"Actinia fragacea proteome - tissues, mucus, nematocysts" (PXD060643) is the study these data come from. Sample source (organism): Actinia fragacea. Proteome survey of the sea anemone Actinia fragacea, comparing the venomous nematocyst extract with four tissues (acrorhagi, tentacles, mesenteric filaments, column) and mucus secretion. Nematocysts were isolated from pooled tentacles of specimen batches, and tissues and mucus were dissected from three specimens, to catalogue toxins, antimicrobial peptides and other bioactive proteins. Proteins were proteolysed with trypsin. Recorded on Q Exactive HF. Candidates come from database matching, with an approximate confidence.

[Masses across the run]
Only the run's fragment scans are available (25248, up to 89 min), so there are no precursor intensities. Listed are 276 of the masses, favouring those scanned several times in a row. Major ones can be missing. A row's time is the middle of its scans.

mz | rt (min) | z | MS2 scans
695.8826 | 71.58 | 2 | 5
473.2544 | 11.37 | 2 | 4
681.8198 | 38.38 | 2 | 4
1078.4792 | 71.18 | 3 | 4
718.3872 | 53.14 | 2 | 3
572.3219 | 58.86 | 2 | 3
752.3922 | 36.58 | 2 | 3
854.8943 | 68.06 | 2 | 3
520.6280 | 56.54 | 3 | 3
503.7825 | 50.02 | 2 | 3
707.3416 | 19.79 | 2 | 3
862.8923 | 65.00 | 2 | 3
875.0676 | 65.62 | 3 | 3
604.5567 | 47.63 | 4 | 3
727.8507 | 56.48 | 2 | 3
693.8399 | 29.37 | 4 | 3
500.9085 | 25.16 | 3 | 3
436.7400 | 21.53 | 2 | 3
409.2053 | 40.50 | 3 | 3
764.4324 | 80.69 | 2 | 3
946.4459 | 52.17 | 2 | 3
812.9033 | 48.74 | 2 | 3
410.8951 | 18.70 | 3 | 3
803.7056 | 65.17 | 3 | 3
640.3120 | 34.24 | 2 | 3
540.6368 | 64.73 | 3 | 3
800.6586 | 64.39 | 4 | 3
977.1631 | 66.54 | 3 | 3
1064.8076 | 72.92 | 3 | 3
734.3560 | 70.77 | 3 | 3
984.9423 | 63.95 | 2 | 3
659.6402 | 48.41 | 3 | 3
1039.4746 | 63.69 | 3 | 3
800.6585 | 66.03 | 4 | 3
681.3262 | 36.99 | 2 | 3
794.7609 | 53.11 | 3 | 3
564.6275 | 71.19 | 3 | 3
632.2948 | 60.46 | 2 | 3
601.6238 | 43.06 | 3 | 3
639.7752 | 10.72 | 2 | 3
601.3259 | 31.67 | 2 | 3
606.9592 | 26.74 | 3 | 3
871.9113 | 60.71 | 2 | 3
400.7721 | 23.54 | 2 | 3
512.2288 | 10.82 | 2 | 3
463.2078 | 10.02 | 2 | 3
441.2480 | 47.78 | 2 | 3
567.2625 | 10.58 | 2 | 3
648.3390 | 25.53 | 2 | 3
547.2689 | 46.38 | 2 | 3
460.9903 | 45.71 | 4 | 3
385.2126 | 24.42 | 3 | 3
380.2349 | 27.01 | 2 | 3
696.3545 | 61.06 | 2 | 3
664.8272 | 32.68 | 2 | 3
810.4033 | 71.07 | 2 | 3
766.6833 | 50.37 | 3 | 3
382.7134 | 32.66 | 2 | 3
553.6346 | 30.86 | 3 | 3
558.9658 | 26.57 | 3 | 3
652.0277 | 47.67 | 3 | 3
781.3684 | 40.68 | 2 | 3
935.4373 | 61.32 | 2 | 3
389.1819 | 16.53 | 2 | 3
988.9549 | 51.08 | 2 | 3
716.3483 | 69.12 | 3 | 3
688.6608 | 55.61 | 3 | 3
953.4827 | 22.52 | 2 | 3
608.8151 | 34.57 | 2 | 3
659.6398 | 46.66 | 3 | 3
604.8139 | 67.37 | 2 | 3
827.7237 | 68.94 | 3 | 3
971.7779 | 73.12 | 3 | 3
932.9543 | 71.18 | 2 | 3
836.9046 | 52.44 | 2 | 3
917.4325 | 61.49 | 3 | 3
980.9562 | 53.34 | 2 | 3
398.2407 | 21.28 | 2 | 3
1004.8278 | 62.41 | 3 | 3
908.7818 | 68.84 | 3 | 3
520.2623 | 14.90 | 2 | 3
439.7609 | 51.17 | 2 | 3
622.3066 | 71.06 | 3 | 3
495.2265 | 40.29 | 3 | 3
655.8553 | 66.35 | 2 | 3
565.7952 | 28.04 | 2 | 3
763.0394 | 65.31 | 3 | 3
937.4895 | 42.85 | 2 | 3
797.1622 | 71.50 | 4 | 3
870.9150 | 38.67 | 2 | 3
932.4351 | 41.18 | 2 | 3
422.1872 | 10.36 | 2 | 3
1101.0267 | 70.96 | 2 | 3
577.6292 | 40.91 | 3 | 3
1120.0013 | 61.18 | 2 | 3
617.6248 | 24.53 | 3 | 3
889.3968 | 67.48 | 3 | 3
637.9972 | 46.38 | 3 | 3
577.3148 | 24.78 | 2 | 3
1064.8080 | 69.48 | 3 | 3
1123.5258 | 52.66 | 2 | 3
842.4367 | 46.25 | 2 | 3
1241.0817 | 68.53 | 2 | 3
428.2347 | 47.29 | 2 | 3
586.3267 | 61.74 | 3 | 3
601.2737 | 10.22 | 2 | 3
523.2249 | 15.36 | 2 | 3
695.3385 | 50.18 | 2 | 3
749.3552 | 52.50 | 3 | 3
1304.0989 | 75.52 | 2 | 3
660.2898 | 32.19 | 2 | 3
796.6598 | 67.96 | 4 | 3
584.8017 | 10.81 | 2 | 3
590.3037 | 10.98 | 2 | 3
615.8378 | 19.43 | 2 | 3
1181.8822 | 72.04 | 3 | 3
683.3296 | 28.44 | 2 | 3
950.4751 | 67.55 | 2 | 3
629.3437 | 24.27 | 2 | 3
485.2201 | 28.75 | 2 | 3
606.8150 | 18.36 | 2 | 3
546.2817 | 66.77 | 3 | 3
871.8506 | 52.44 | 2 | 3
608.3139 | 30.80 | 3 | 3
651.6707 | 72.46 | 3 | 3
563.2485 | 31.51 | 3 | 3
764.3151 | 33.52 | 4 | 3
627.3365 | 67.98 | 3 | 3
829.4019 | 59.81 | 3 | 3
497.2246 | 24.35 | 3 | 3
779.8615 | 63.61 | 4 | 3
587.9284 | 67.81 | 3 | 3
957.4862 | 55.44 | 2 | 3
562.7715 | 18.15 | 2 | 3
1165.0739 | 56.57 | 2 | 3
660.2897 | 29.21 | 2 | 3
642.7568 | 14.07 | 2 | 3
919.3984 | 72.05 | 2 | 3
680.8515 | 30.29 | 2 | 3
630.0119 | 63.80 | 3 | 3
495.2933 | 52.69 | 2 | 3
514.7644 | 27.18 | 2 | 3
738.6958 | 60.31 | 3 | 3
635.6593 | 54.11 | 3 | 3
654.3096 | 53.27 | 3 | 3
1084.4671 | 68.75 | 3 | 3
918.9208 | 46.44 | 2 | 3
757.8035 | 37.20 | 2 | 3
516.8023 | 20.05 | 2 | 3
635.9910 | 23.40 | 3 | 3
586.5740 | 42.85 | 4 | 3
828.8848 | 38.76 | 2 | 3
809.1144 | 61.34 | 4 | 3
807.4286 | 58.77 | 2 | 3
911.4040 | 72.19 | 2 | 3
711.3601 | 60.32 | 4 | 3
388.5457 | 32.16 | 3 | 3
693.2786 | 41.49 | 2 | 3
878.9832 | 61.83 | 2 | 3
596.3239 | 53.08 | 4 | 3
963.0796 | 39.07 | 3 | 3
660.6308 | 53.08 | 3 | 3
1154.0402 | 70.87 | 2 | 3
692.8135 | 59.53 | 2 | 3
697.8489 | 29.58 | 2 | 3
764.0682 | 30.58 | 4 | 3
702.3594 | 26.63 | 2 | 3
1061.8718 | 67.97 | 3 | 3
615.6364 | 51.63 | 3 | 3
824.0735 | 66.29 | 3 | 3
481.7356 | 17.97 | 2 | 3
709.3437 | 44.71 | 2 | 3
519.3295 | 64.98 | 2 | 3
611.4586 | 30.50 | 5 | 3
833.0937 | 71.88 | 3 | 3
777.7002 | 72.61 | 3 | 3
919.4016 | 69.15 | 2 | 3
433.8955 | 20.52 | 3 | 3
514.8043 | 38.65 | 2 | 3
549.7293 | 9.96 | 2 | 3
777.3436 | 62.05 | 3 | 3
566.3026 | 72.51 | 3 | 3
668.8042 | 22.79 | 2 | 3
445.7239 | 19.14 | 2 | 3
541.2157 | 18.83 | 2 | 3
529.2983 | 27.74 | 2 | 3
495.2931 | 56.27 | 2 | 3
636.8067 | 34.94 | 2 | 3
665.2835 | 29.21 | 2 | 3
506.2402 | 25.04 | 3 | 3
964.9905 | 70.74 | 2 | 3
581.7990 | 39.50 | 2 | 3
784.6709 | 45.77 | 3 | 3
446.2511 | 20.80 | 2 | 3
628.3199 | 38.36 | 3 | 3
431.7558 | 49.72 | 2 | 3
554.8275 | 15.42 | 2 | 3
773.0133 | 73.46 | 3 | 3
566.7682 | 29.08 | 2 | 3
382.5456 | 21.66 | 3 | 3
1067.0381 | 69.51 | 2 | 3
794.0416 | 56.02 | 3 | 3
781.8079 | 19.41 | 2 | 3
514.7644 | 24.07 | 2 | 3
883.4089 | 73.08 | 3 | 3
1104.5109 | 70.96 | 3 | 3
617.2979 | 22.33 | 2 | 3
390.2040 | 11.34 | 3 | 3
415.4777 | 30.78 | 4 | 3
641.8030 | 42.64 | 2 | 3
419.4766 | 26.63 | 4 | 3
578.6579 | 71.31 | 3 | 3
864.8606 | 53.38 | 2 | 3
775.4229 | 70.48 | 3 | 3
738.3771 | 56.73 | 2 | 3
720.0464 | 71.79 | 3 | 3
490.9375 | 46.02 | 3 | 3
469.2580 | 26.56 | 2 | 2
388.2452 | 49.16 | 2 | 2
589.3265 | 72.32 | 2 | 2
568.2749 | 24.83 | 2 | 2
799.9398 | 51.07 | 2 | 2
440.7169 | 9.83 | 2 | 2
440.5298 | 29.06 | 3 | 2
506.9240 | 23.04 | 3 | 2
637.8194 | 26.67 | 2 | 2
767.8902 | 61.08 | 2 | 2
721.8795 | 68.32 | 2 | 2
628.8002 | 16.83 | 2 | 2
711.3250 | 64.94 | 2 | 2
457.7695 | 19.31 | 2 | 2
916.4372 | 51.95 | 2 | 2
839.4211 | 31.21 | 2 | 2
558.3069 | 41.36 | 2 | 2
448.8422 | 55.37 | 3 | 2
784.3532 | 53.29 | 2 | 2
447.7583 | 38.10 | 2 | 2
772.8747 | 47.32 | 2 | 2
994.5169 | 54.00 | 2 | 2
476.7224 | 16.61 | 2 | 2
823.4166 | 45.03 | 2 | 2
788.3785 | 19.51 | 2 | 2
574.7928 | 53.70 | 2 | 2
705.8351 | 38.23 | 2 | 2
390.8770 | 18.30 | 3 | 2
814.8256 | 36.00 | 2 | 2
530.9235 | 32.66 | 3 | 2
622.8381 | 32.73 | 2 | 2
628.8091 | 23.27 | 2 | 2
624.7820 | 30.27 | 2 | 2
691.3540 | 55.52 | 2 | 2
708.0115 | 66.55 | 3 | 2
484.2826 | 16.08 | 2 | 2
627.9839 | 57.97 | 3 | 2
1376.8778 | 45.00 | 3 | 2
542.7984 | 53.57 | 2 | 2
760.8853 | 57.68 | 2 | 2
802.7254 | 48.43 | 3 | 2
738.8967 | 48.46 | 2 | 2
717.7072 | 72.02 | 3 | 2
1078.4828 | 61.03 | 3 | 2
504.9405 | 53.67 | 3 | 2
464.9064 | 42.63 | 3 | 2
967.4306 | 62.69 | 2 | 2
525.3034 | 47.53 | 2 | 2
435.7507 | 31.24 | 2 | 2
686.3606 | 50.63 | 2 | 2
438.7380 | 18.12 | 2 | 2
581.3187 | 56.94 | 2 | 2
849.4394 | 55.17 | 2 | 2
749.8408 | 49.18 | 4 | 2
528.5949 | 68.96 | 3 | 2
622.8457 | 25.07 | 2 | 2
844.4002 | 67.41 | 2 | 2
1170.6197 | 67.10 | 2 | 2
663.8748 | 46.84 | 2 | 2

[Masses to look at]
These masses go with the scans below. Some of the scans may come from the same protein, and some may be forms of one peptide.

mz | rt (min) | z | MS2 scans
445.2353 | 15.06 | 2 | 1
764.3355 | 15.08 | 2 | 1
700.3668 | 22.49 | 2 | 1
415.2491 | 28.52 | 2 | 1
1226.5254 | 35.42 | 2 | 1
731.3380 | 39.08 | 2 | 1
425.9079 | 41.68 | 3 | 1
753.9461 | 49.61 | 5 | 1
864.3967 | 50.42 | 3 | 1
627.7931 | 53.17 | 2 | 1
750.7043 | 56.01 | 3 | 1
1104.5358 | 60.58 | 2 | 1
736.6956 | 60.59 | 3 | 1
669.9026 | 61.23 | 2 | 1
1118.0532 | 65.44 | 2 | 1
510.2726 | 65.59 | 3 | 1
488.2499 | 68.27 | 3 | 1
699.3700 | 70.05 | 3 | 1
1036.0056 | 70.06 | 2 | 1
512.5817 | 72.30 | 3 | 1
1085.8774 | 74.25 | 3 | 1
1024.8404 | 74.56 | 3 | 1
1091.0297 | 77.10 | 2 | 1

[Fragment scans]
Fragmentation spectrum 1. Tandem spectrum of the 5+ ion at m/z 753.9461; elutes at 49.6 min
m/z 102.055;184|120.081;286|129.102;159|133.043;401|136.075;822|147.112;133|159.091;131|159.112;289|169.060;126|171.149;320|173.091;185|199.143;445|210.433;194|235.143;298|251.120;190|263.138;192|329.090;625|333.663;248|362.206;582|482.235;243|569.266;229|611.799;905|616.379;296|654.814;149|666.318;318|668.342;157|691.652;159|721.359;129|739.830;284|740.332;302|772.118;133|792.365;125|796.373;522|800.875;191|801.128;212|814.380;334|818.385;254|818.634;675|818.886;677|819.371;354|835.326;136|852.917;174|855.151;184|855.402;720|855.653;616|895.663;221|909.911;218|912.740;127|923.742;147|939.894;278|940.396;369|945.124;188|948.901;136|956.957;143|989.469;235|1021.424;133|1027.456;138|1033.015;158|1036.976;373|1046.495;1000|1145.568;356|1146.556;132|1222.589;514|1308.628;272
Call: EGC[Carbamidomethyl]FADNHNDNARPLANYLLNDRDPTNPSYSGR picked at isotope +2
Reliability: 85%
Matched peaks: 482.235 (y4+), 569.266 (y5+), 666.318 (y6+), 333.663 (y6++), 739.830 (y13++), 796.373 (y14++), 852.917 (y15++), 945.124 (y25+++), 948.901 (b17++), 169.060 (b2-H2O+), 329.090 (b3-H2O+), 939.894 (b17-H2O++), 940.396 (b17-NH3++), 1021.424 (b18-H2O++), 102.055 (a1+), 120.081 (imm. F), 133.043 (imm. C(cam)), 136.075 (imm. Y), 740.332 (y13++ M+1)

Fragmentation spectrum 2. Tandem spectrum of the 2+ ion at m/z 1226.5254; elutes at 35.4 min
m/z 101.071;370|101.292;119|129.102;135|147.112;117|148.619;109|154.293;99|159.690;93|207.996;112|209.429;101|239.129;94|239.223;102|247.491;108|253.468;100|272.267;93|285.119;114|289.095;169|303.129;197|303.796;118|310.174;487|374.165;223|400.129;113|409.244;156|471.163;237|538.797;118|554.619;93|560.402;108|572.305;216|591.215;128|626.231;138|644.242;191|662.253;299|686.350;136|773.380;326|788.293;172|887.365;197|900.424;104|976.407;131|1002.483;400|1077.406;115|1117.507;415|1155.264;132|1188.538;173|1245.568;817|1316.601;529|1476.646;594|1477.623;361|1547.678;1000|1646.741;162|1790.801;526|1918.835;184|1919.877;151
Call: SSQAC[Carbamidomethyl]GAGSVAC[Carbamidomethyl]AGADTQSNYVYK
Reliability: 99%
Matched peaks: 147.112 (y1+), 310.174 (y2+), 409.244 (y3+), 572.305 (y4+), 686.350 (y5+), 773.380 (y6+), 1002.483 (y8+), 1117.507 (y9+), 1188.538 (y10+), 1245.568 (y11+), 1316.601 (y12+), 1476.646 (y13+), 1547.678 (y14+), 1646.741 (y15+), 1790.801 (y17+), 1918.835 (y19+), 303.129 (b3+), 374.165 (b4+), 591.215 (b6+), 662.253 (b7+), 976.407 (b11+), 129.102 (y1-H2O+), 285.119 (b3-H2O+), 644.242 (b7-H2O+), 788.293 (b9-H2O+), 887.365 (b10-H2O+), 289.095 (int AC[Carbamidomethyl]G), 101.071 (imm. Q)

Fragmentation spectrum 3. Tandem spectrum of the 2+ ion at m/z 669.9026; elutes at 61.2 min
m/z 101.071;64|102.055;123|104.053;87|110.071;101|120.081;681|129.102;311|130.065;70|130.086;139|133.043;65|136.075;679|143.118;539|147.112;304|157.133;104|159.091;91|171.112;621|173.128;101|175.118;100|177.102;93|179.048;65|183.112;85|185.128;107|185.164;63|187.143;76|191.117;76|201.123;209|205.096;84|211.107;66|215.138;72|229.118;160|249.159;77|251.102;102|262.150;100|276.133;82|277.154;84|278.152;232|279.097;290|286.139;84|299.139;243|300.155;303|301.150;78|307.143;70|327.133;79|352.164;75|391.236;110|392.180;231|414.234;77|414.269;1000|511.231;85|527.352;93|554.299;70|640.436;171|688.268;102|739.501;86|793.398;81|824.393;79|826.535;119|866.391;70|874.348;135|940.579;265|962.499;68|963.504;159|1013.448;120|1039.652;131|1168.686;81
Call: AVEVNSVLIPGLK
Reliability: 99%
Matched peaks: 147.112 (y1+), 414.269 (y4+), 527.352 (y5+), 640.436 (y6+), 739.501 (y7+), 826.535 (y8+), 940.579 (y9+), 1039.652 (y10+), 1168.686 (y11+), 171.112 (b2+), 300.155 (b3+), 129.102 (y1-H2O+), 130.086 (y1-NH3+), 143.118 (a2+), 301.150 (int VNS), 414.234 (int NSVL), 102.055 (imm. E)

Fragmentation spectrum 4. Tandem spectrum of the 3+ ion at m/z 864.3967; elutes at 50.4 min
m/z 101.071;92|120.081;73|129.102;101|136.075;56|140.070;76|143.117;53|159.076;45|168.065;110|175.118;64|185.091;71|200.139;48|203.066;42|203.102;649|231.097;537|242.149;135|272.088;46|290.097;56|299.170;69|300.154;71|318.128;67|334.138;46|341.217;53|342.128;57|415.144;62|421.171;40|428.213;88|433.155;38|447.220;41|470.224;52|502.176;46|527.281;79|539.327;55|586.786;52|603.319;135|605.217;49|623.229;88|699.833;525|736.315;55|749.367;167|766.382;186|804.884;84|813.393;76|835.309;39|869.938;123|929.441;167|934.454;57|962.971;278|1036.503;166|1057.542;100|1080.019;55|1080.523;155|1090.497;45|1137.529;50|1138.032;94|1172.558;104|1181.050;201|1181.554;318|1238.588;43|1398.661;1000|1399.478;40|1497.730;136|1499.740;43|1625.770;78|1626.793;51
Call: TESDSFGEIQVPEDKYYGAQTAR
Reliability: 90%
Matched peaks: 175.118 (y1+), 603.319 (y6+), 766.382 (y7+), 929.441 (y8+), 1057.542 (y9+), 1172.558 (y10+), 586.786 (y10++), 1398.661 (y12+), 699.833 (y12++), 1497.730 (y13+), 749.367 (y13++), 813.393 (y14++), 869.938 (y15++), 934.454 (y16++), 962.971 (y17++), 1036.503 (y18++), 1080.019 (y19++), 1137.529 (y20++), 1181.050 (y21++), 231.097 (b2+), 318.128 (b3+), 433.155 (b4+), 804.884 (y14-NH3++), 415.144 (b4-H2O+), 502.176 (b5-H2O+), 835.309 (b8-H2O+), 203.102 (a2+), 203.066 (int SD), 242.149 (int IQ), 272.088 (int SDS-H2O), 290.097 (int SDS), 300.154 (int GEI), 334.138 (int FGE), 341.217 (int IQV), 342.128 (int PED), 421.171 (int SFGE), 428.213 (int GEIQ), 447.220 (int FGEI), 470.224 (int PEDK), 101.071 (imm. Q), 120.081 (imm. F), 136.075 (imm. Y), 1138.032 (y20++ M+1), 1181.554 (y21++ M+1)

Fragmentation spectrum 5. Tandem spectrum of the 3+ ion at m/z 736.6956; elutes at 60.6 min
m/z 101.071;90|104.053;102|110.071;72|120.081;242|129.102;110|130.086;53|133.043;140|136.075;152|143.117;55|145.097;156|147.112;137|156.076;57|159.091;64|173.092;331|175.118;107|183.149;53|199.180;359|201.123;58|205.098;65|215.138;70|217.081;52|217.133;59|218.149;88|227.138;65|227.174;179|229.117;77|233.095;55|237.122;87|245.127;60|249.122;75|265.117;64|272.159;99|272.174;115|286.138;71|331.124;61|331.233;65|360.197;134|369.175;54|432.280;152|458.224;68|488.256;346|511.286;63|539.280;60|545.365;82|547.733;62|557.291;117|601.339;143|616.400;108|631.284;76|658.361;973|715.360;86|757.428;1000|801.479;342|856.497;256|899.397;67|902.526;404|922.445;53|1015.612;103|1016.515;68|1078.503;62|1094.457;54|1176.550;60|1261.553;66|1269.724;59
Call: LIGDASSAFTDNC[Carbamidomethyl]VVGIQANR
Reliability: 99%
Matched peaks: 175.118 (y1+), 360.197 (y3+), 488.256 (y4+), 601.339 (y5+), 658.361 (y6+), 757.428 (y7+), 856.497 (y8+), 227.174 (b2+), 557.291 (b6+), 715.360 (b8+), 1078.503 (b11+), 539.280 (b6-H2O+), 199.180 (a2+), 217.081 (int TD), 249.122 (int FT), 286.138 (int IGD), 331.124 (int TDN), 101.071 (imm. Q), 120.081 (imm. F), 133.043 (imm. C(cam))

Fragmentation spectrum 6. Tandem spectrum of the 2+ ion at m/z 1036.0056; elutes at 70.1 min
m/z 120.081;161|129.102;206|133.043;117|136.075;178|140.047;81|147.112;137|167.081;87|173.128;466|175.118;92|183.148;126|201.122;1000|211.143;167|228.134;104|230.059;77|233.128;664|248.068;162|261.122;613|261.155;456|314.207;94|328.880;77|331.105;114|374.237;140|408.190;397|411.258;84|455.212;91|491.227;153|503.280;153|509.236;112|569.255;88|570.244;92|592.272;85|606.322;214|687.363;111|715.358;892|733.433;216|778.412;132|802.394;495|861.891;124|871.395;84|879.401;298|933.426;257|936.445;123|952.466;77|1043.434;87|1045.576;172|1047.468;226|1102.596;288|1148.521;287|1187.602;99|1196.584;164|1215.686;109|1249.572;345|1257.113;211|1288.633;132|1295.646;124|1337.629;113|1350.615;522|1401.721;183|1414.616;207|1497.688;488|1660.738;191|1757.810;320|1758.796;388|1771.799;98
Call: SILPYFTTTNMSPDEINK
Reliability: 99%
Matched peaks: 147.112 (y1+), 261.155 (y2+), 374.237 (y3+), 503.280 (y4+), 715.358 (y6+), 802.394 (y7+), 933.426 (y8+), 1047.468 (y9+), 1148.521 (y10+), 1249.572 (y11+), 1350.615 (y12+), 1497.688 (y13+), 1660.738 (y14+), 1757.810 (y15+), 879.401 (y15++), 201.122 (b2+), 314.207 (b3+), 411.258 (b4+), 129.102 (y1-H2O+), 173.128 (a2+), 183.148 (int LP-CO), 211.143 (int LP), 228.134 (int IN), 233.128 (int PY-CO), 261.122 (int PY), 408.190 (int PYF), 455.212 (int PDEI), 509.236 (int PYFT), 569.255 (int PDEIN), 120.081 (imm. F), 136.075 (imm. Y)

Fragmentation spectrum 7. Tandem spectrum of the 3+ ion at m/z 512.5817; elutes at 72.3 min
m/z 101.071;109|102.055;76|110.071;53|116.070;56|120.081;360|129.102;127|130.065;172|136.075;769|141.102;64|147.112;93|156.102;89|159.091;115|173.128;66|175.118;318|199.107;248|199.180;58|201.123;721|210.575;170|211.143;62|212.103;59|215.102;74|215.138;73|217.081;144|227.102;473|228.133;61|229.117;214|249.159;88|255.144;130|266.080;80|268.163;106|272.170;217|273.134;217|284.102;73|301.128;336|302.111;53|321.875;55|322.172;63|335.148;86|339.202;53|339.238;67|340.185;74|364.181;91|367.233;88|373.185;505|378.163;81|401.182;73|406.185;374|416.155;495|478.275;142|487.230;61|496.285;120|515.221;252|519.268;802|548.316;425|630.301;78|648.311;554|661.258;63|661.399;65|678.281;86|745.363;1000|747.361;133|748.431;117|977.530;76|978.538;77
Call: NWDVYLPELAC[Carbamidomethyl]R
Reliability: 99%
Matched peaks: 175.118 (y1+), 335.148 (y2+), 406.185 (y3+), 519.268 (y4+), 648.311 (y5+), 745.363 (y6+), 373.185 (y6++), 301.128 (b2+), 416.155 (b3+), 515.221 (b4+), 678.281 (b5+), 630.301 (y5-H2O+), 364.181 (y6-H2O++), 284.102 (b2-NH3+), 661.258 (b5-NH3+), 273.134 (a2+), 487.230 (a4+), 199.107 (int PE-CO), 211.143 (int LP), 215.102 (int DV), 227.102 (int PE), 302.111 (int WD), 322.172 (int LPE-H2O), 340.185 (int LPE), 378.163 (int DVY), 401.182 (int WDV), 102.055 (imm. E), 136.075 (imm. Y), 159.091 (imm. W)

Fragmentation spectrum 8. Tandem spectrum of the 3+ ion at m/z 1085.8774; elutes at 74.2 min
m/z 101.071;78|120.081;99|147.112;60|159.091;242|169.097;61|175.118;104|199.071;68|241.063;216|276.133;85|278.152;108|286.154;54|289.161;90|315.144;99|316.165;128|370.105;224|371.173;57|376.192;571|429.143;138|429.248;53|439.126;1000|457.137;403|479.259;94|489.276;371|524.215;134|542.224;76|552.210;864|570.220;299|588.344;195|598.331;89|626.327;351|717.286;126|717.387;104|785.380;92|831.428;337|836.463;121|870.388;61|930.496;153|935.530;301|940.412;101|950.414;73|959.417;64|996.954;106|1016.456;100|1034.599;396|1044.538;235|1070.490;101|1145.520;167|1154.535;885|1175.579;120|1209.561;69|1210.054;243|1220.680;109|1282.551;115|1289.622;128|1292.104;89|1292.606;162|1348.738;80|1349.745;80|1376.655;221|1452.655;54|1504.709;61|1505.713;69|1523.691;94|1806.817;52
Call: LIDHFPLVVWQTGSGTQSNMNVNEVISNR
Reliability: 99%
Matched peaks: 175.118 (y1+), 289.161 (y2+), 376.192 (y3+), 489.276 (y4+), 588.344 (y5+), 717.387 (y6+), 831.428 (y7+), 930.496 (y8+), 1044.538 (y9+), 1175.579 (y10+), 1289.622 (y11+), 1376.655 (y12+), 1504.709 (y13+), 1806.817 (y17+), 479.259 (b4+), 626.327 (b5+), 836.463 (b7+), 935.530 (b8+), 1034.599 (b9+), 1220.680 (b10+), 1348.738 (b11+), 598.331 (a5+), 101.071 (imm. Q), 120.081 (imm. F), 159.091 (imm. W), 1349.745 (b11+ M+1), 1505.713 (y13+ M+1)

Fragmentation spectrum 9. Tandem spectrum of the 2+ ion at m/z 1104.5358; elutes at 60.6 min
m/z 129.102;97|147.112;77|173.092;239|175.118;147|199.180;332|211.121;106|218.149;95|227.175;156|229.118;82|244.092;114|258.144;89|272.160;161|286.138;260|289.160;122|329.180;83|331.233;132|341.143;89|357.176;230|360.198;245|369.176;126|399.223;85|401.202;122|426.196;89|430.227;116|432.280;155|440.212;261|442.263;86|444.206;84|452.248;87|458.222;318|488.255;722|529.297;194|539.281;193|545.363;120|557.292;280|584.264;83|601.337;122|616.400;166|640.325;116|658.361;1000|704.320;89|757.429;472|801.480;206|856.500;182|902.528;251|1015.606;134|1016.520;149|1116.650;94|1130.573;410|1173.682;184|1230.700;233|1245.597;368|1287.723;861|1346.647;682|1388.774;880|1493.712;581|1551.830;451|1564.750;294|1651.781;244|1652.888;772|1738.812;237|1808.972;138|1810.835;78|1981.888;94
Same neutral mass as scan 5, in a different charge state and at about the same time. Recurring here: scan 5's b6+, y1+, y3+, y4+, y5+, y6+, y7+ and y8+.
Call: LIGDASSAFTDNC[Carbamidomethyl]VVGIQANR
Reliability: 99%
Matched peaks: 175.118 (y1+), 289.160 (y2+), 360.198 (y3+), 488.255 (y4+), 601.337 (y5+), 658.361 (y6+), 757.429 (y7+), 856.500 (y8+), 1016.520 (y9+), 1130.573 (y10+), 1245.597 (y11+), 1346.647 (y12+), 1493.712 (y13+), 1564.750 (y14+), 1651.781 (y15+), 1738.812 (y16+), 1981.888 (y19+), 227.175 (b2+), 399.223 (b4+), 557.292 (b6+), 452.248 (b5-H2O+), 539.281 (b6-H2O+), 199.180 (a2+), 529.297 (a6+), 244.092 (int GDA), 286.138 (int IGD), 357.176 (int IGDA)

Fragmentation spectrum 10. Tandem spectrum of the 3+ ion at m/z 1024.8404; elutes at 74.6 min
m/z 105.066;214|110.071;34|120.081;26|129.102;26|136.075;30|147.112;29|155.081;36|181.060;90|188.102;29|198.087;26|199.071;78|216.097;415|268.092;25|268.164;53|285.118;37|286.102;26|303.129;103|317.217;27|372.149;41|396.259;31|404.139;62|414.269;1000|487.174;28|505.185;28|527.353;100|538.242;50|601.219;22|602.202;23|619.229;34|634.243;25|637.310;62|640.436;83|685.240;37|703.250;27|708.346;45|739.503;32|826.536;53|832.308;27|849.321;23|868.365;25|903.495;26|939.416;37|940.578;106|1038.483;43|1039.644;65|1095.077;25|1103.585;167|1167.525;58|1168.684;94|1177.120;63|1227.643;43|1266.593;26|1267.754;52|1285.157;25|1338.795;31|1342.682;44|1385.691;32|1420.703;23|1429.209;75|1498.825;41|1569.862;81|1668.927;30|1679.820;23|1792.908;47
Compared with scan 3, this peptide measures about 1733.71 Da heavier. Shared peaks include that scan's y4+, y5+, y6+, y7+, y8+, y9+, y10+ and y11+.
Call: SQSSNDTFPTAMHVAC[Carbamidomethyl]AVEVNSVLIPGLK
Reliability: 99%
Matched peaks: 147.112 (y1+), 317.217 (y3+), 414.269 (y4+), 527.353 (y5+), 640.436 (y6+), 739.503 (y7+), 826.536 (y8+), 940.578 (y9+), 1039.644 (y10+), 1168.684 (y11+), 1267.754 (y12+), 1338.795 (y13+), 1498.825 (y14+), 1569.862 (y15+), 1668.927 (y16+), 903.495 (y17++), 1103.585 (y21++), 1177.120 (y22++), 1227.643 (y23++), 1285.157 (y24++), 1385.691 (y26++), 1429.209 (y27++), 216.097 (b2+), 303.129 (b3+), 619.229 (b6+), 129.102 (y1-H2O+), 396.259 (y4-H2O+), 1095.077 (y21-NH3++), 1420.703 (y27-NH3++), 198.087 (b2-H2O+), 199.071 (b2-NH3+), 285.118 (b3-H2O+), 286.102 (b3-NH3+), 372.149 (b4-H2O+), 487.174 (b5-NH3+), 601.219 (b6-H2O+), 602.202 (b6-NH3+), 703.250 (b7-NH3+), 188.102 (a2+), 155.081 (int PG), 268.164 (int IPG), 404.139 (int SSND), 538.242 (int PTAMH), 637.310 (int PTAMHV), 110.071 (imm. H), 120.081 (imm. F)

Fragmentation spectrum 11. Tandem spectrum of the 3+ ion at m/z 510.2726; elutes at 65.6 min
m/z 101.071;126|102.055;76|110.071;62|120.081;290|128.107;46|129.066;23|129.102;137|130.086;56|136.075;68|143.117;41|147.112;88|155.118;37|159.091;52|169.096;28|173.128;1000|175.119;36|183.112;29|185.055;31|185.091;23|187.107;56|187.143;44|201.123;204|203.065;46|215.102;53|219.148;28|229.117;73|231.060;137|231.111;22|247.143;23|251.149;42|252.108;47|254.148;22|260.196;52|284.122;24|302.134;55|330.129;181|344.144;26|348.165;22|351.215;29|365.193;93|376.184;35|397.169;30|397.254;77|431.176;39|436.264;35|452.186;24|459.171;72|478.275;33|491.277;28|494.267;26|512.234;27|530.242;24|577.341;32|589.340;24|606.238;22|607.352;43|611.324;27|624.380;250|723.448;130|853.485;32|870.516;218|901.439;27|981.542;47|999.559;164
Call: TVDDVEFVINHLK
Reliability: 99%
Matched peaks: 147.112 (y1+), 260.196 (y2+), 397.254 (y3+), 624.380 (y5+), 723.448 (y6+), 870.516 (y7+), 999.559 (y8+), 201.123 (b2+), 431.176 (b4+), 530.242 (b5+), 129.102 (y1-H2O+), 130.086 (y1-NH3+), 494.267 (y4-NH3+), 607.352 (y5-NH3+), 853.485 (y7-NH3+), 981.542 (y8-H2O+), 491.277 (y8-H2O++), 183.112 (b2-H2O+), 512.234 (b5-H2O+), 173.128 (a2+), 187.107 (int VD-CO), 203.065 (int DD-CO), 215.102 (int VD), 219.148 (int FV-CO), 229.117 (int VE), 231.060 (int DD), 247.143 (int FV), 251.149 (int HL), 252.108 (int NH), 330.129 (int VDD), 344.144 (int DVE), 365.193 (int INH), 376.184 (int VEF), 459.171 (int DDVE), 478.275 (int INHL), 102.055 (imm. E), 110.071 (imm. H), 120.081 (imm. F)

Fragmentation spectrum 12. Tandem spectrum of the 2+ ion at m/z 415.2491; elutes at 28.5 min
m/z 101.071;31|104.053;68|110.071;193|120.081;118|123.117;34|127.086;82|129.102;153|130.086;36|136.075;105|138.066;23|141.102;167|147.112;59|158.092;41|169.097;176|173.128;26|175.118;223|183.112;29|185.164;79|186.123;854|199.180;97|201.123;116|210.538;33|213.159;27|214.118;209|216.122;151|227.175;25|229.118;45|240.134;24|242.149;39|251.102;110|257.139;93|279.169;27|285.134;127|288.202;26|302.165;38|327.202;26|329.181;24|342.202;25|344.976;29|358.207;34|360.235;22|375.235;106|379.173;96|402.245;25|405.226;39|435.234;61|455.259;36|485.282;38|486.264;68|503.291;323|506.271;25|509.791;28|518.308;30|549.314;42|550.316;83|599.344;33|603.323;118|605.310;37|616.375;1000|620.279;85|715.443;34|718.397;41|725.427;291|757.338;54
Call: NVLQSIR
Reliability: 99%
Matched peaks: 175.118 (y1+), 288.202 (y2+), 375.235 (y3+), 503.291 (y4+), 616.375 (y5+), 715.443 (y6+), 214.118 (b2+), 327.202 (b3+), 455.259 (b4+), 158.092 (y1-NH3+), 358.207 (y3-NH3+), 485.282 (y4-H2O+), 486.264 (y4-NH3+), 599.344 (y5-NH3+), 186.123 (a2+), 173.128 (int SI-CO), 183.112 (int SI-H2O), 185.164 (int VL-CO), 201.123 (int SI), 213.159 (int VL), 242.149 (int LQ), 329.181 (int LQS), 101.071 (imm. Q)

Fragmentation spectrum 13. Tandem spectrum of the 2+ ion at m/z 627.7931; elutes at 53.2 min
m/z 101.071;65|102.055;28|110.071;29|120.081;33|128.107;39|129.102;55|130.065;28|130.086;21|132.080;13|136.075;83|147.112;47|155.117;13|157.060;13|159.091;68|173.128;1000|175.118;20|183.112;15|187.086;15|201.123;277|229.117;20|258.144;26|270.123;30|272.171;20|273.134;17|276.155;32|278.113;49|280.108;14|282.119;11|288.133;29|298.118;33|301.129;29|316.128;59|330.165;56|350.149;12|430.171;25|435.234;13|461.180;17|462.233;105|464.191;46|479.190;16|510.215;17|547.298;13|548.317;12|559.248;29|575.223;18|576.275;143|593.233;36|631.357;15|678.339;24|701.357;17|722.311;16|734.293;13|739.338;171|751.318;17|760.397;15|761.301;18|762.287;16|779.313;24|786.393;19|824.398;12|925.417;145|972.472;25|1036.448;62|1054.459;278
Call: SIEWYNWEK
Reliability: 99%
Matched peaks: 147.112 (y1+), 276.155 (y2+), 462.233 (y3+), 576.275 (y4+), 739.338 (y5+), 925.417 (y6+), 1054.459 (y7+), 201.123 (b2+), 330.165 (b3+), 129.102 (y1-H2O+), 130.086 (y1-NH3+), 258.144 (y2-H2O+), 559.248 (y4-NH3+), 722.311 (y5-NH3+), 1036.448 (y7-H2O+), 183.112 (b2-H2O+), 173.128 (a2+), 273.134 (int NW-CO), 278.113 (int YN), 288.133 (int EW-CO), 298.118 (int EW-H2O), 301.129 (int NW), 316.128 (int EW), 350.149 (int WY), 430.171 (int NWE), 461.180 (int EWY-H2O), 464.191 (int WYN), 479.190 (int EWY), 593.233 (int EWYN), 102.055 (imm. E), 136.075 (imm. Y), 159.091 (imm. W)

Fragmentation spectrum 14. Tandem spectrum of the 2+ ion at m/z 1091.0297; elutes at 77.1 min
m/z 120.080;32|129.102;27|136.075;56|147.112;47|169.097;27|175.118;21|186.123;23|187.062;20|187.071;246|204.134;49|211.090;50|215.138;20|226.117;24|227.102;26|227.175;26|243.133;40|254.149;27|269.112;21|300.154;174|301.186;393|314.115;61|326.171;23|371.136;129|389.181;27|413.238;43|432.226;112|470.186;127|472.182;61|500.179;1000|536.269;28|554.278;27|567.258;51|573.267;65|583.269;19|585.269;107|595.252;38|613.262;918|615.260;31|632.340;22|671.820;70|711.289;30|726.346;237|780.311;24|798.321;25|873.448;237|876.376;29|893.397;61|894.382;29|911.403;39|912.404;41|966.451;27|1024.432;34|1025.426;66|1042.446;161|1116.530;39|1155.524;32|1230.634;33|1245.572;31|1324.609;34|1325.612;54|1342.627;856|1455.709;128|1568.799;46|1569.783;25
Call: C[Pyro-carbamidomethyl]GLGELLLPENEPGSSIMPGK
Reliability: 70%
Matched peaks: 147.112 (y1+), 204.134 (y2+), 301.186 (y3+), 432.226 (y4+), 632.340 (y6+), 873.448 (y9+), 1116.530 (y11+), 1245.572 (y12+), 1342.627 (y13+), 671.820 (y13++), 1455.709 (y14+), 1568.799 (y15+), 314.115 (b3+), 371.136 (b4+), 500.179 (b5+), 613.262 (b6+), 726.346 (b7+), 129.102 (y1-H2O+), 186.123 (y2-H2O+), 1324.609 (y13-H2O+), 595.252 (b6-H2O+), 472.182 (a5+), 585.269 (a6+), 187.071 (int GE), 215.138 (int EL-CO), 227.102 (int PE), 227.175 (int LL), 243.133 (int EL), 300.154 (int LGE), 413.238 (int LGEL), 470.186 (int PENE), 573.267 (int PGSSIM)

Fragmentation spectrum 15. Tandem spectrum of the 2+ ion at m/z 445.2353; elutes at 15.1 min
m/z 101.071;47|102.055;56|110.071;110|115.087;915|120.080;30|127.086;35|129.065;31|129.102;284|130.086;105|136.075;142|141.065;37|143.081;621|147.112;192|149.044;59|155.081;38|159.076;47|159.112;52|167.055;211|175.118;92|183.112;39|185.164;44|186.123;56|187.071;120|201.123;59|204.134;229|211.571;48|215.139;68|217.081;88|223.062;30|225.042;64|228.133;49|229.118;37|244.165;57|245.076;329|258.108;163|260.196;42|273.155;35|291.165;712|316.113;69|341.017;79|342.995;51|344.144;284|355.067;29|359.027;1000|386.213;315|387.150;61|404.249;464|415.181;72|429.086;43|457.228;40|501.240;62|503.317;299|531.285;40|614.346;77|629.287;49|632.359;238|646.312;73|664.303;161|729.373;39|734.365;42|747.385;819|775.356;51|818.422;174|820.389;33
Call: AADEVISGK
Reliability: 99%
Matched peaks: 147.112 (y1+), 204.134 (y2+), 291.165 (y3+), 404.249 (y4+), 503.317 (y5+), 632.359 (y6+), 747.385 (y7+), 818.422 (y8+), 143.081 (b2+), 258.108 (b3+), 387.150 (b4+), 129.102 (y1-H2O+), 130.086 (y1-NH3+), 186.123 (y2-H2O+), 273.155 (y3-H2O+), 614.346 (y6-H2O+), 729.373 (y7-H2O+), 115.087 (a2+), 159.076 (int AD-CO), 183.112 (int IS-H2O), 187.071 (int AD), 201.123 (int IS), 217.081 (int DE-CO), 229.118 (int EV), 245.076 (int DE), 316.113 (int ADE), 344.144 (int DEV), 415.181 (int ADEV), 457.228 (int DEVI), 102.055 (imm. E)
Another precursor seems to contribute: AGVYDPNR, charge 2, m/z 446.22; its peaks: 129.065 (b2+), 175.118 (y1+), 228.133 (b3+), 386.213 (y3+), 501.240 (y4+), 664.303 (y5+), 820.389 (y7+)

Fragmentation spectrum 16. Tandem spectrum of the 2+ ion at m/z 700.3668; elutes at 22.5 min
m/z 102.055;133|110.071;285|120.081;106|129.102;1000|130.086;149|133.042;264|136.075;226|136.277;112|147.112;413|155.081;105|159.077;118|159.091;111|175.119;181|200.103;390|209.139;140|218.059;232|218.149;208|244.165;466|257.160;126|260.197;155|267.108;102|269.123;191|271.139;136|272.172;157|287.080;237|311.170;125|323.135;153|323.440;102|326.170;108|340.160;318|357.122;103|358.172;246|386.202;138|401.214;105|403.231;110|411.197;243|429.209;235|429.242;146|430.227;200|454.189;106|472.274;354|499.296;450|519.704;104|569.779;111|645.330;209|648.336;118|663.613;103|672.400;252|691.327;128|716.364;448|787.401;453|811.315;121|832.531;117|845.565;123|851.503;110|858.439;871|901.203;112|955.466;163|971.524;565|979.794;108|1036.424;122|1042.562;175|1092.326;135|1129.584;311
Call: GAAASAIAAANQQQK
Reliability: 99%
Matched peaks: 147.112 (y1+), 403.231 (y3+), 645.330 (y5+), 716.364 (y6+), 787.401 (y7+), 858.439 (y8+), 971.524 (y9+), 1042.562 (y10+), 1129.584 (y11+), 200.103 (b3+), 271.139 (b4+), 358.172 (b5+), 429.209 (b6+), 129.102 (y1-H2O+), 130.086 (y1-NH3+), 257.160 (y2-H2O+), 386.202 (y3-NH3+), 340.160 (b5-H2O+), 411.197 (b6-H2O+), 401.214 (a6+)

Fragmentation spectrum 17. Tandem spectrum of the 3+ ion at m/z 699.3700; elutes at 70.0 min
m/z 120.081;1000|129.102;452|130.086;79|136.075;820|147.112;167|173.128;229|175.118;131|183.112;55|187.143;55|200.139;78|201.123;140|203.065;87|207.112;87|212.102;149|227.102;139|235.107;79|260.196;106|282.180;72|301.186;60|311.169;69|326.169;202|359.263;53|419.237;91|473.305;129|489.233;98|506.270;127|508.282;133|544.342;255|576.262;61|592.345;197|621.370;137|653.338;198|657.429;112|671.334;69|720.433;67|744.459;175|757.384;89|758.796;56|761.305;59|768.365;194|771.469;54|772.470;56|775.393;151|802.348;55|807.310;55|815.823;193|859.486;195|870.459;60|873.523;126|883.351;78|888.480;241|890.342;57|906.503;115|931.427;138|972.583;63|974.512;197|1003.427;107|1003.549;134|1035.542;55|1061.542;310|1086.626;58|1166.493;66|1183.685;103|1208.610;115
Call: AKPEVYSIFSDDSLANVIK
Reliability: 99%
Matched peaks: 147.112 (y1+), 260.196 (y2+), 359.263 (y3+), 473.305 (y4+), 544.342 (y5+), 657.429 (y6+), 744.459 (y7+), 859.486 (y8+), 974.512 (y9+), 1061.542 (y10+), 1208.610 (y11+), 200.139 (b2+), 775.393 (b7+), 888.480 (b8+), 1035.542 (b9+), 129.102 (y1-H2O+), 130.086 (y1-NH3+), 183.112 (b2-NH3+), 671.334 (b6-NH3+), 757.384 (b7-H2O+), 870.459 (b8-H2O+), 768.365 (b14-NH3++), 173.128 (int SI-CO), 201.123 (int SI), 203.065 (int SD), 207.112 (int FS-CO), 227.102 (int PE), 235.107 (int FS), 326.169 (int PEV), 489.233 (int PEVY), 576.262 (int PEVYS), 120.081 (imm. F), 136.075 (imm. Y)

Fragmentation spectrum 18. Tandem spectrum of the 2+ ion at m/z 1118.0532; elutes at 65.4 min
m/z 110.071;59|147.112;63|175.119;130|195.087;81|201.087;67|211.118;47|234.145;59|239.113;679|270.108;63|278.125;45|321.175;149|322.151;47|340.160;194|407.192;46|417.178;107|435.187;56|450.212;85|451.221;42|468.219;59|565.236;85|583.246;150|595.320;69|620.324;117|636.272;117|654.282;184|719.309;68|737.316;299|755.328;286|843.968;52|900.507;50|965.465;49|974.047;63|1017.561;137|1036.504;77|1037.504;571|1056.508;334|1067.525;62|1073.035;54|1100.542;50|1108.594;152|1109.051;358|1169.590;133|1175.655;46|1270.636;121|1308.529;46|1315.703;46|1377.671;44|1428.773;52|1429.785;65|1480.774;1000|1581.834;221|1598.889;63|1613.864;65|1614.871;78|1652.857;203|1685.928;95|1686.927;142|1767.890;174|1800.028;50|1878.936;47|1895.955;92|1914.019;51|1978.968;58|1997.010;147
Call: THTQDATPLTLGQEFSAYVR
Reliability: 99%
Matched peaks: 175.119 (y1+), 595.320 (y5+), 1056.508 (y9+), 1169.590 (y10+), 1270.636 (y11+), 1480.774 (y13+), 1581.834 (y14+), 1652.857 (y15+), 1767.890 (y16+), 1895.955 (y17+), 1067.525 (y19++), 239.113 (b2+), 340.160 (b3+), 468.219 (b4+), 583.246 (b5+), 654.282 (b6+), 755.328 (b7+), 965.465 (b9+), 1978.968 (y18-H2O+), 322.151 (b3-H2O+), 450.212 (b4-H2O+), 565.236 (b5-H2O+), 636.272 (b6-H2O+), 737.316 (b7-H2O+), 211.118 (a2+), 1109.051 (p-H2O++), 110.071 (imm. H)
Another precursor seems to contribute: AESFISGIIVRPINDGLESSK, charge 2, m/z 1116.60; its peaks: 147.112 (y1+), 201.087 (b2+), 234.145 (y2+), 321.175 (y3+), 435.187 (b4+), 620.324 (y6+), 1017.561 (b10+)

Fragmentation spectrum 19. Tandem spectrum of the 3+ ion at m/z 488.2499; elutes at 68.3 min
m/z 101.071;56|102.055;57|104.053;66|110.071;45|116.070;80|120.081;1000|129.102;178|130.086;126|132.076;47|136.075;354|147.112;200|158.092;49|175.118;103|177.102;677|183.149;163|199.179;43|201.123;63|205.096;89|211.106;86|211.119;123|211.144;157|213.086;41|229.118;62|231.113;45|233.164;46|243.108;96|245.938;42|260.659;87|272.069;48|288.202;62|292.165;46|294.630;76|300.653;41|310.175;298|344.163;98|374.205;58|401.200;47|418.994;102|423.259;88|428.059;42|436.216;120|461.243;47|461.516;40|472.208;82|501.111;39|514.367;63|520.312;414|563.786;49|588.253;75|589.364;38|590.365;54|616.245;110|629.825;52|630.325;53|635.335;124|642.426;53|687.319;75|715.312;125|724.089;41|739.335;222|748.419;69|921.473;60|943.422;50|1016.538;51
Call: unknown

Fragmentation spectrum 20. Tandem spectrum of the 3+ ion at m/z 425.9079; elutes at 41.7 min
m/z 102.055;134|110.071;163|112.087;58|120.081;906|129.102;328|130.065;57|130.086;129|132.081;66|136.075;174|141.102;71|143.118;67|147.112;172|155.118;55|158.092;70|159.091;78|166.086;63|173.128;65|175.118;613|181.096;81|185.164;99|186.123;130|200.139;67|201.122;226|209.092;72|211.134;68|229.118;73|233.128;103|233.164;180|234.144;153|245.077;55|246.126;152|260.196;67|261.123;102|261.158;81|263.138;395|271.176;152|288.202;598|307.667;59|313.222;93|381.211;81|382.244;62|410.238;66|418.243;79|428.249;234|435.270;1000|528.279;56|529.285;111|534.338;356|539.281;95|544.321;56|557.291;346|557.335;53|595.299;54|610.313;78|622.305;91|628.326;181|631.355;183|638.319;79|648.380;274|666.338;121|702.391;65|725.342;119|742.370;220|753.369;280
Call: KALDEANVFLR
Reliability: 99%
Matched peaks: 175.118 (y1+), 288.202 (y2+), 435.270 (y3+), 534.338 (y4+), 648.380 (y5+), 200.139 (b2+), 313.222 (b3+), 428.249 (b4+), 557.291 (b5+), 628.326 (b6+), 742.370 (b7+), 158.092 (y1-NH3+), 271.176 (y2-NH3+), 418.243 (y3-NH3+), 631.355 (y5-NH3+), 702.391 (y6-NH3+), 410.238 (b4-H2O+), 539.281 (b5-H2O+), 610.313 (b6-H2O+), 725.342 (b7-NH3+), 201.122 (int LD-CO), 229.118 (int LD), 233.164 (int FL-CO), 245.077 (int DE), 261.158 (int FL), 102.055 (imm. E), 112.087 (imm. R-NH3), 120.081 (imm. F)

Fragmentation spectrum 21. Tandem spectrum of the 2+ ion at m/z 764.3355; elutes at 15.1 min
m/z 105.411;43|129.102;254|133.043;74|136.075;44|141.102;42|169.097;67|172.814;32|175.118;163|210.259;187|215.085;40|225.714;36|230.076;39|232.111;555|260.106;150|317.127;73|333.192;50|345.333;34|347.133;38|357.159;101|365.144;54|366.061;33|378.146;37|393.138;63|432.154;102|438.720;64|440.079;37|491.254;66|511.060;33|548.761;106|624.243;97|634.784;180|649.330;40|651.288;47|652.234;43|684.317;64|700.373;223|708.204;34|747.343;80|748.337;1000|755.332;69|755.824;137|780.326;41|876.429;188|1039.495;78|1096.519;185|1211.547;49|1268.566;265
Call: C[Carbamidomethyl]VGDGYKPC[Carbamidomethyl]GSTAR
Reliability: 99%
Matched peaks: 175.118 (y1+), 491.254 (y5+), 651.288 (y6+), 748.337 (y7+), 876.429 (y8+), 438.720 (y8++), 1039.495 (y9+), 1096.519 (y10+), 548.761 (y10++), 1211.547 (y11+), 1268.566 (y12+), 634.784 (y12++), 684.317 (y13++), 260.106 (b2+), 317.127 (b3+), 432.154 (b4+), 652.234 (b6+), 780.326 (b7+), 133.043 (a1+), 232.111 (a2+), 624.243 (a6+), 755.332 (p-H2O++), 755.824 (p-NH3++), 230.076 (int GDG), 393.138 (int GDGY), 136.075 (imm. Y)

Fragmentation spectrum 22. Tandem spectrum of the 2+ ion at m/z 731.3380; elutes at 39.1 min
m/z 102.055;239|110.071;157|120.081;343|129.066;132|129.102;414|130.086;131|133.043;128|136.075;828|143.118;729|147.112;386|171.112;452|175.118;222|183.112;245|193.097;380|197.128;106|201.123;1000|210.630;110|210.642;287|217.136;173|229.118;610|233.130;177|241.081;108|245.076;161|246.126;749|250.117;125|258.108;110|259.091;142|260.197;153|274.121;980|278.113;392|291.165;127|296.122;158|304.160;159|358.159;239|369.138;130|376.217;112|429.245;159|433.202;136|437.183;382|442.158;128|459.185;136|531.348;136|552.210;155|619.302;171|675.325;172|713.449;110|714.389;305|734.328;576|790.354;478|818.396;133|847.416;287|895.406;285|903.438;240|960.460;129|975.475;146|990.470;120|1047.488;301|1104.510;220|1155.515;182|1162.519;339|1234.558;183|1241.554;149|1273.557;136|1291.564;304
Call: AVEDGSLDEIEER
Reliability: 99%
Matched peaks: 175.118 (y1+), 304.160 (y2+), 433.202 (y3+), 675.325 (y5+), 790.354 (y6+), 903.438 (y7+), 990.470 (y8+), 1047.488 (y9+), 1162.519 (y10+), 1291.564 (y11+), 171.112 (b2+), 1273.557 (y11-H2O+), 143.118 (a2+), 358.159 (int LDE), 102.055 (imm. E)

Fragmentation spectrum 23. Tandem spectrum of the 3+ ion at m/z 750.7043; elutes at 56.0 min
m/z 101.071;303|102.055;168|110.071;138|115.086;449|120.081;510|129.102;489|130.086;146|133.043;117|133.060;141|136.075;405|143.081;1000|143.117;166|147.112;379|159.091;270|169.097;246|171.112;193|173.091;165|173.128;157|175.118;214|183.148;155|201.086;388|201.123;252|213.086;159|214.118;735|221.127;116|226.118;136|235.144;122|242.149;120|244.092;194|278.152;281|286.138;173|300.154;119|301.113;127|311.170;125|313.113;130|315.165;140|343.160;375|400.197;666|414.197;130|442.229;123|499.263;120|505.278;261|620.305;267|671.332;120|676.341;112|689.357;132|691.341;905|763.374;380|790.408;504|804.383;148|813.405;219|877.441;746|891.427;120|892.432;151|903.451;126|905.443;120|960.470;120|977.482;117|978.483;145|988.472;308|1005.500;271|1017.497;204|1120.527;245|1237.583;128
Call: AAAEVNKEFGLDQSVADNIMK
Reliability: 99%
Matched peaks: 147.112 (y1+), 278.152 (y2+), 505.278 (y4+), 620.305 (y5+), 691.341 (y6+), 790.408 (y7+), 877.441 (y8+), 1005.500 (y9+), 1120.527 (y10+), 143.081 (b2+), 214.118 (b3+), 343.160 (b4+), 442.229 (b5+), 813.405 (b8+), 960.470 (b9+), 1017.497 (b10+), 129.102 (y1-H2O+), 130.086 (y1-NH3+), 988.472 (y9-NH3+), 115.086 (a2+), 315.165 (a4+), 143.117 (int GL-CO), 171.112 (int GL), 173.091 (int AE-CO), 201.086 (int AE), 244.092 (int DQ), 286.138 (int GLD), 300.154 (int AEV), 301.113 (int ADN), 414.197 (int AEVN), 101.071 (imm. Q), 102.055 (imm. E), 120.081 (imm. F)

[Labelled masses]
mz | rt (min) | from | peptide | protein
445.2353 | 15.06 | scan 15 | AADEVISGK | fumarate hydratase (A0A6P8HN98)
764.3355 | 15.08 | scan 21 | C[Carbamidomethyl]VGDGYKPC[Carbamidomethyl]GSTAR | Uncharacterized protein LOC116288607 (A0A6P8HF99)
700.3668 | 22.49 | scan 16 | GAAASAIAAANQQQK | LOW QUALITY PROTEIN: transcription activator BRG1-like (A0A6P8IE62)
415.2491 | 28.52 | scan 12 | NVLQSIR | fumarate hydratase (A0A6P8HN98)
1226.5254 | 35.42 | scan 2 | SSQAC[Carbamidomethyl]GAGSVAC[Carbamidomethyl]AGADTQSNYVYK | Uncharacterized protein LOC116288607 (A0A6P8HF99)
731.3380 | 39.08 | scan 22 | AVEDGSLDEIEER | LOW QUALITY PROTEIN: transcription activator BRG1-like (A0A6P8IE62)
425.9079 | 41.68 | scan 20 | KALDEANVFLR | Programmed cell death protein 4 (A0A6P8HUW4)
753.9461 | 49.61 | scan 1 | EGC[Carbamidomethyl]FADNHNDNARPLANYLLNDRDPTNPSYSGR picked at isotope +2 | Uncharacterized protein LOC116288607 (A0A6P8HF99)
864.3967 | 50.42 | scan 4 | TESDSFGEIQVPEDKYYGAQTAR | fumarate hydratase (A0A6P8HN98)
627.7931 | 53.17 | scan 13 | SIEWYNWEK | Uncharacterized protein LOC116288607 (A0A6P8HF99)
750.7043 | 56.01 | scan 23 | AAAEVNKEFGLDQSVADNIMK | fumarate hydratase (A0A6P8HN98)
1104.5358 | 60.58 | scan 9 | LIGDASSAFTDNC[Carbamidomethyl]VVGIQANR | fumarate hydratase (A0A6P8HN98)
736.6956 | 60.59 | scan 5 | LIGDASSAFTDNC[Carbamidomethyl]VVGIQANR | fumarate hydratase (A0A6P8HN98)
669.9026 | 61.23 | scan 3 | AVEVNSVLIPGLK | fumarate hydratase (A0A6P8HN98)
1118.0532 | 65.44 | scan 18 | THTQDATPLTLGQEFSAYVR | fumarate hydratase (A0A6P8HN98)
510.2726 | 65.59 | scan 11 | TVDDVEFVINHLK | Uncharacterized protein LOC116296565 (A0A6P8I637)
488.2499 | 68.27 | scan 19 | unlabelled | -
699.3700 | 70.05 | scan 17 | AKPEVYSIFSDDSLANVIK | Valine--tRNA ligase (A0A6P8IFF6)
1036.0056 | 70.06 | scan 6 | SILPYFTTTNMSPDEINK | Uncharacterized protein LOC116296565 (A0A6P8I637)
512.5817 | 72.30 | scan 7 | NWDVYLPELAC[Carbamidomethyl]R | Uncharacterized protein LOC116288607 (A0A6P8HF99)
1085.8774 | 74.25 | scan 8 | LIDHFPLVVWQTGSGTQSNMNVNEVISNR | fumarate hydratase (A0A6P8HN98)
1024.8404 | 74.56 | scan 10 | SQSSNDTFPTAMHVAC[Carbamidomethyl]AVEVNSVLIPGLK | fumarate hydratase (A0A6P8HN98)
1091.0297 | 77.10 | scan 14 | C[Pyro-carbamidomethyl]GLGELLLPENEPGSSIMPGK (uncertain) | fumarate hydratase (A0A6P8HN98), if the peptide is right

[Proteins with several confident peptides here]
- Scans 1, 2, 7, 13 and 21: 5 peptides of Uncharacterized protein LOC116288607 (LOC116288607, A0A6P8HF99, Actinia tenebrosa). These scans cover residues 70-78, 127-140, 166-198, 204-215 and 383-406 of its 431 residues.
- Scans 3, 4, 5, 8, 9, 10, 12, 15, 18 and 23: 9 peptides of fumarate hydratase (LOC116294387, A0A6P8HN98, Actinia tenebrosa). These scans cover residues 40-62, 90-148, 172-200, 222-241 and 403-430 of its 498 residues. Scan 14 may belong here too.
- Scans 6 and 11: 2 peptides of Uncharacterized protein LOC116296565 (LOC116296565, A0A6P8I637, Actinia tenebrosa). These scans cover residues 224-236 and 397-414 of its 817 residues.
- Scans 16 and 22: 2 peptides of LOW QUALITY PROTEIN: transcription activator BRG1-like (LOC116300219, A0A6P8IE62, Actinia tenebrosa). These scans cover residues 231-245 and 1257-1269 of its 1544 residues.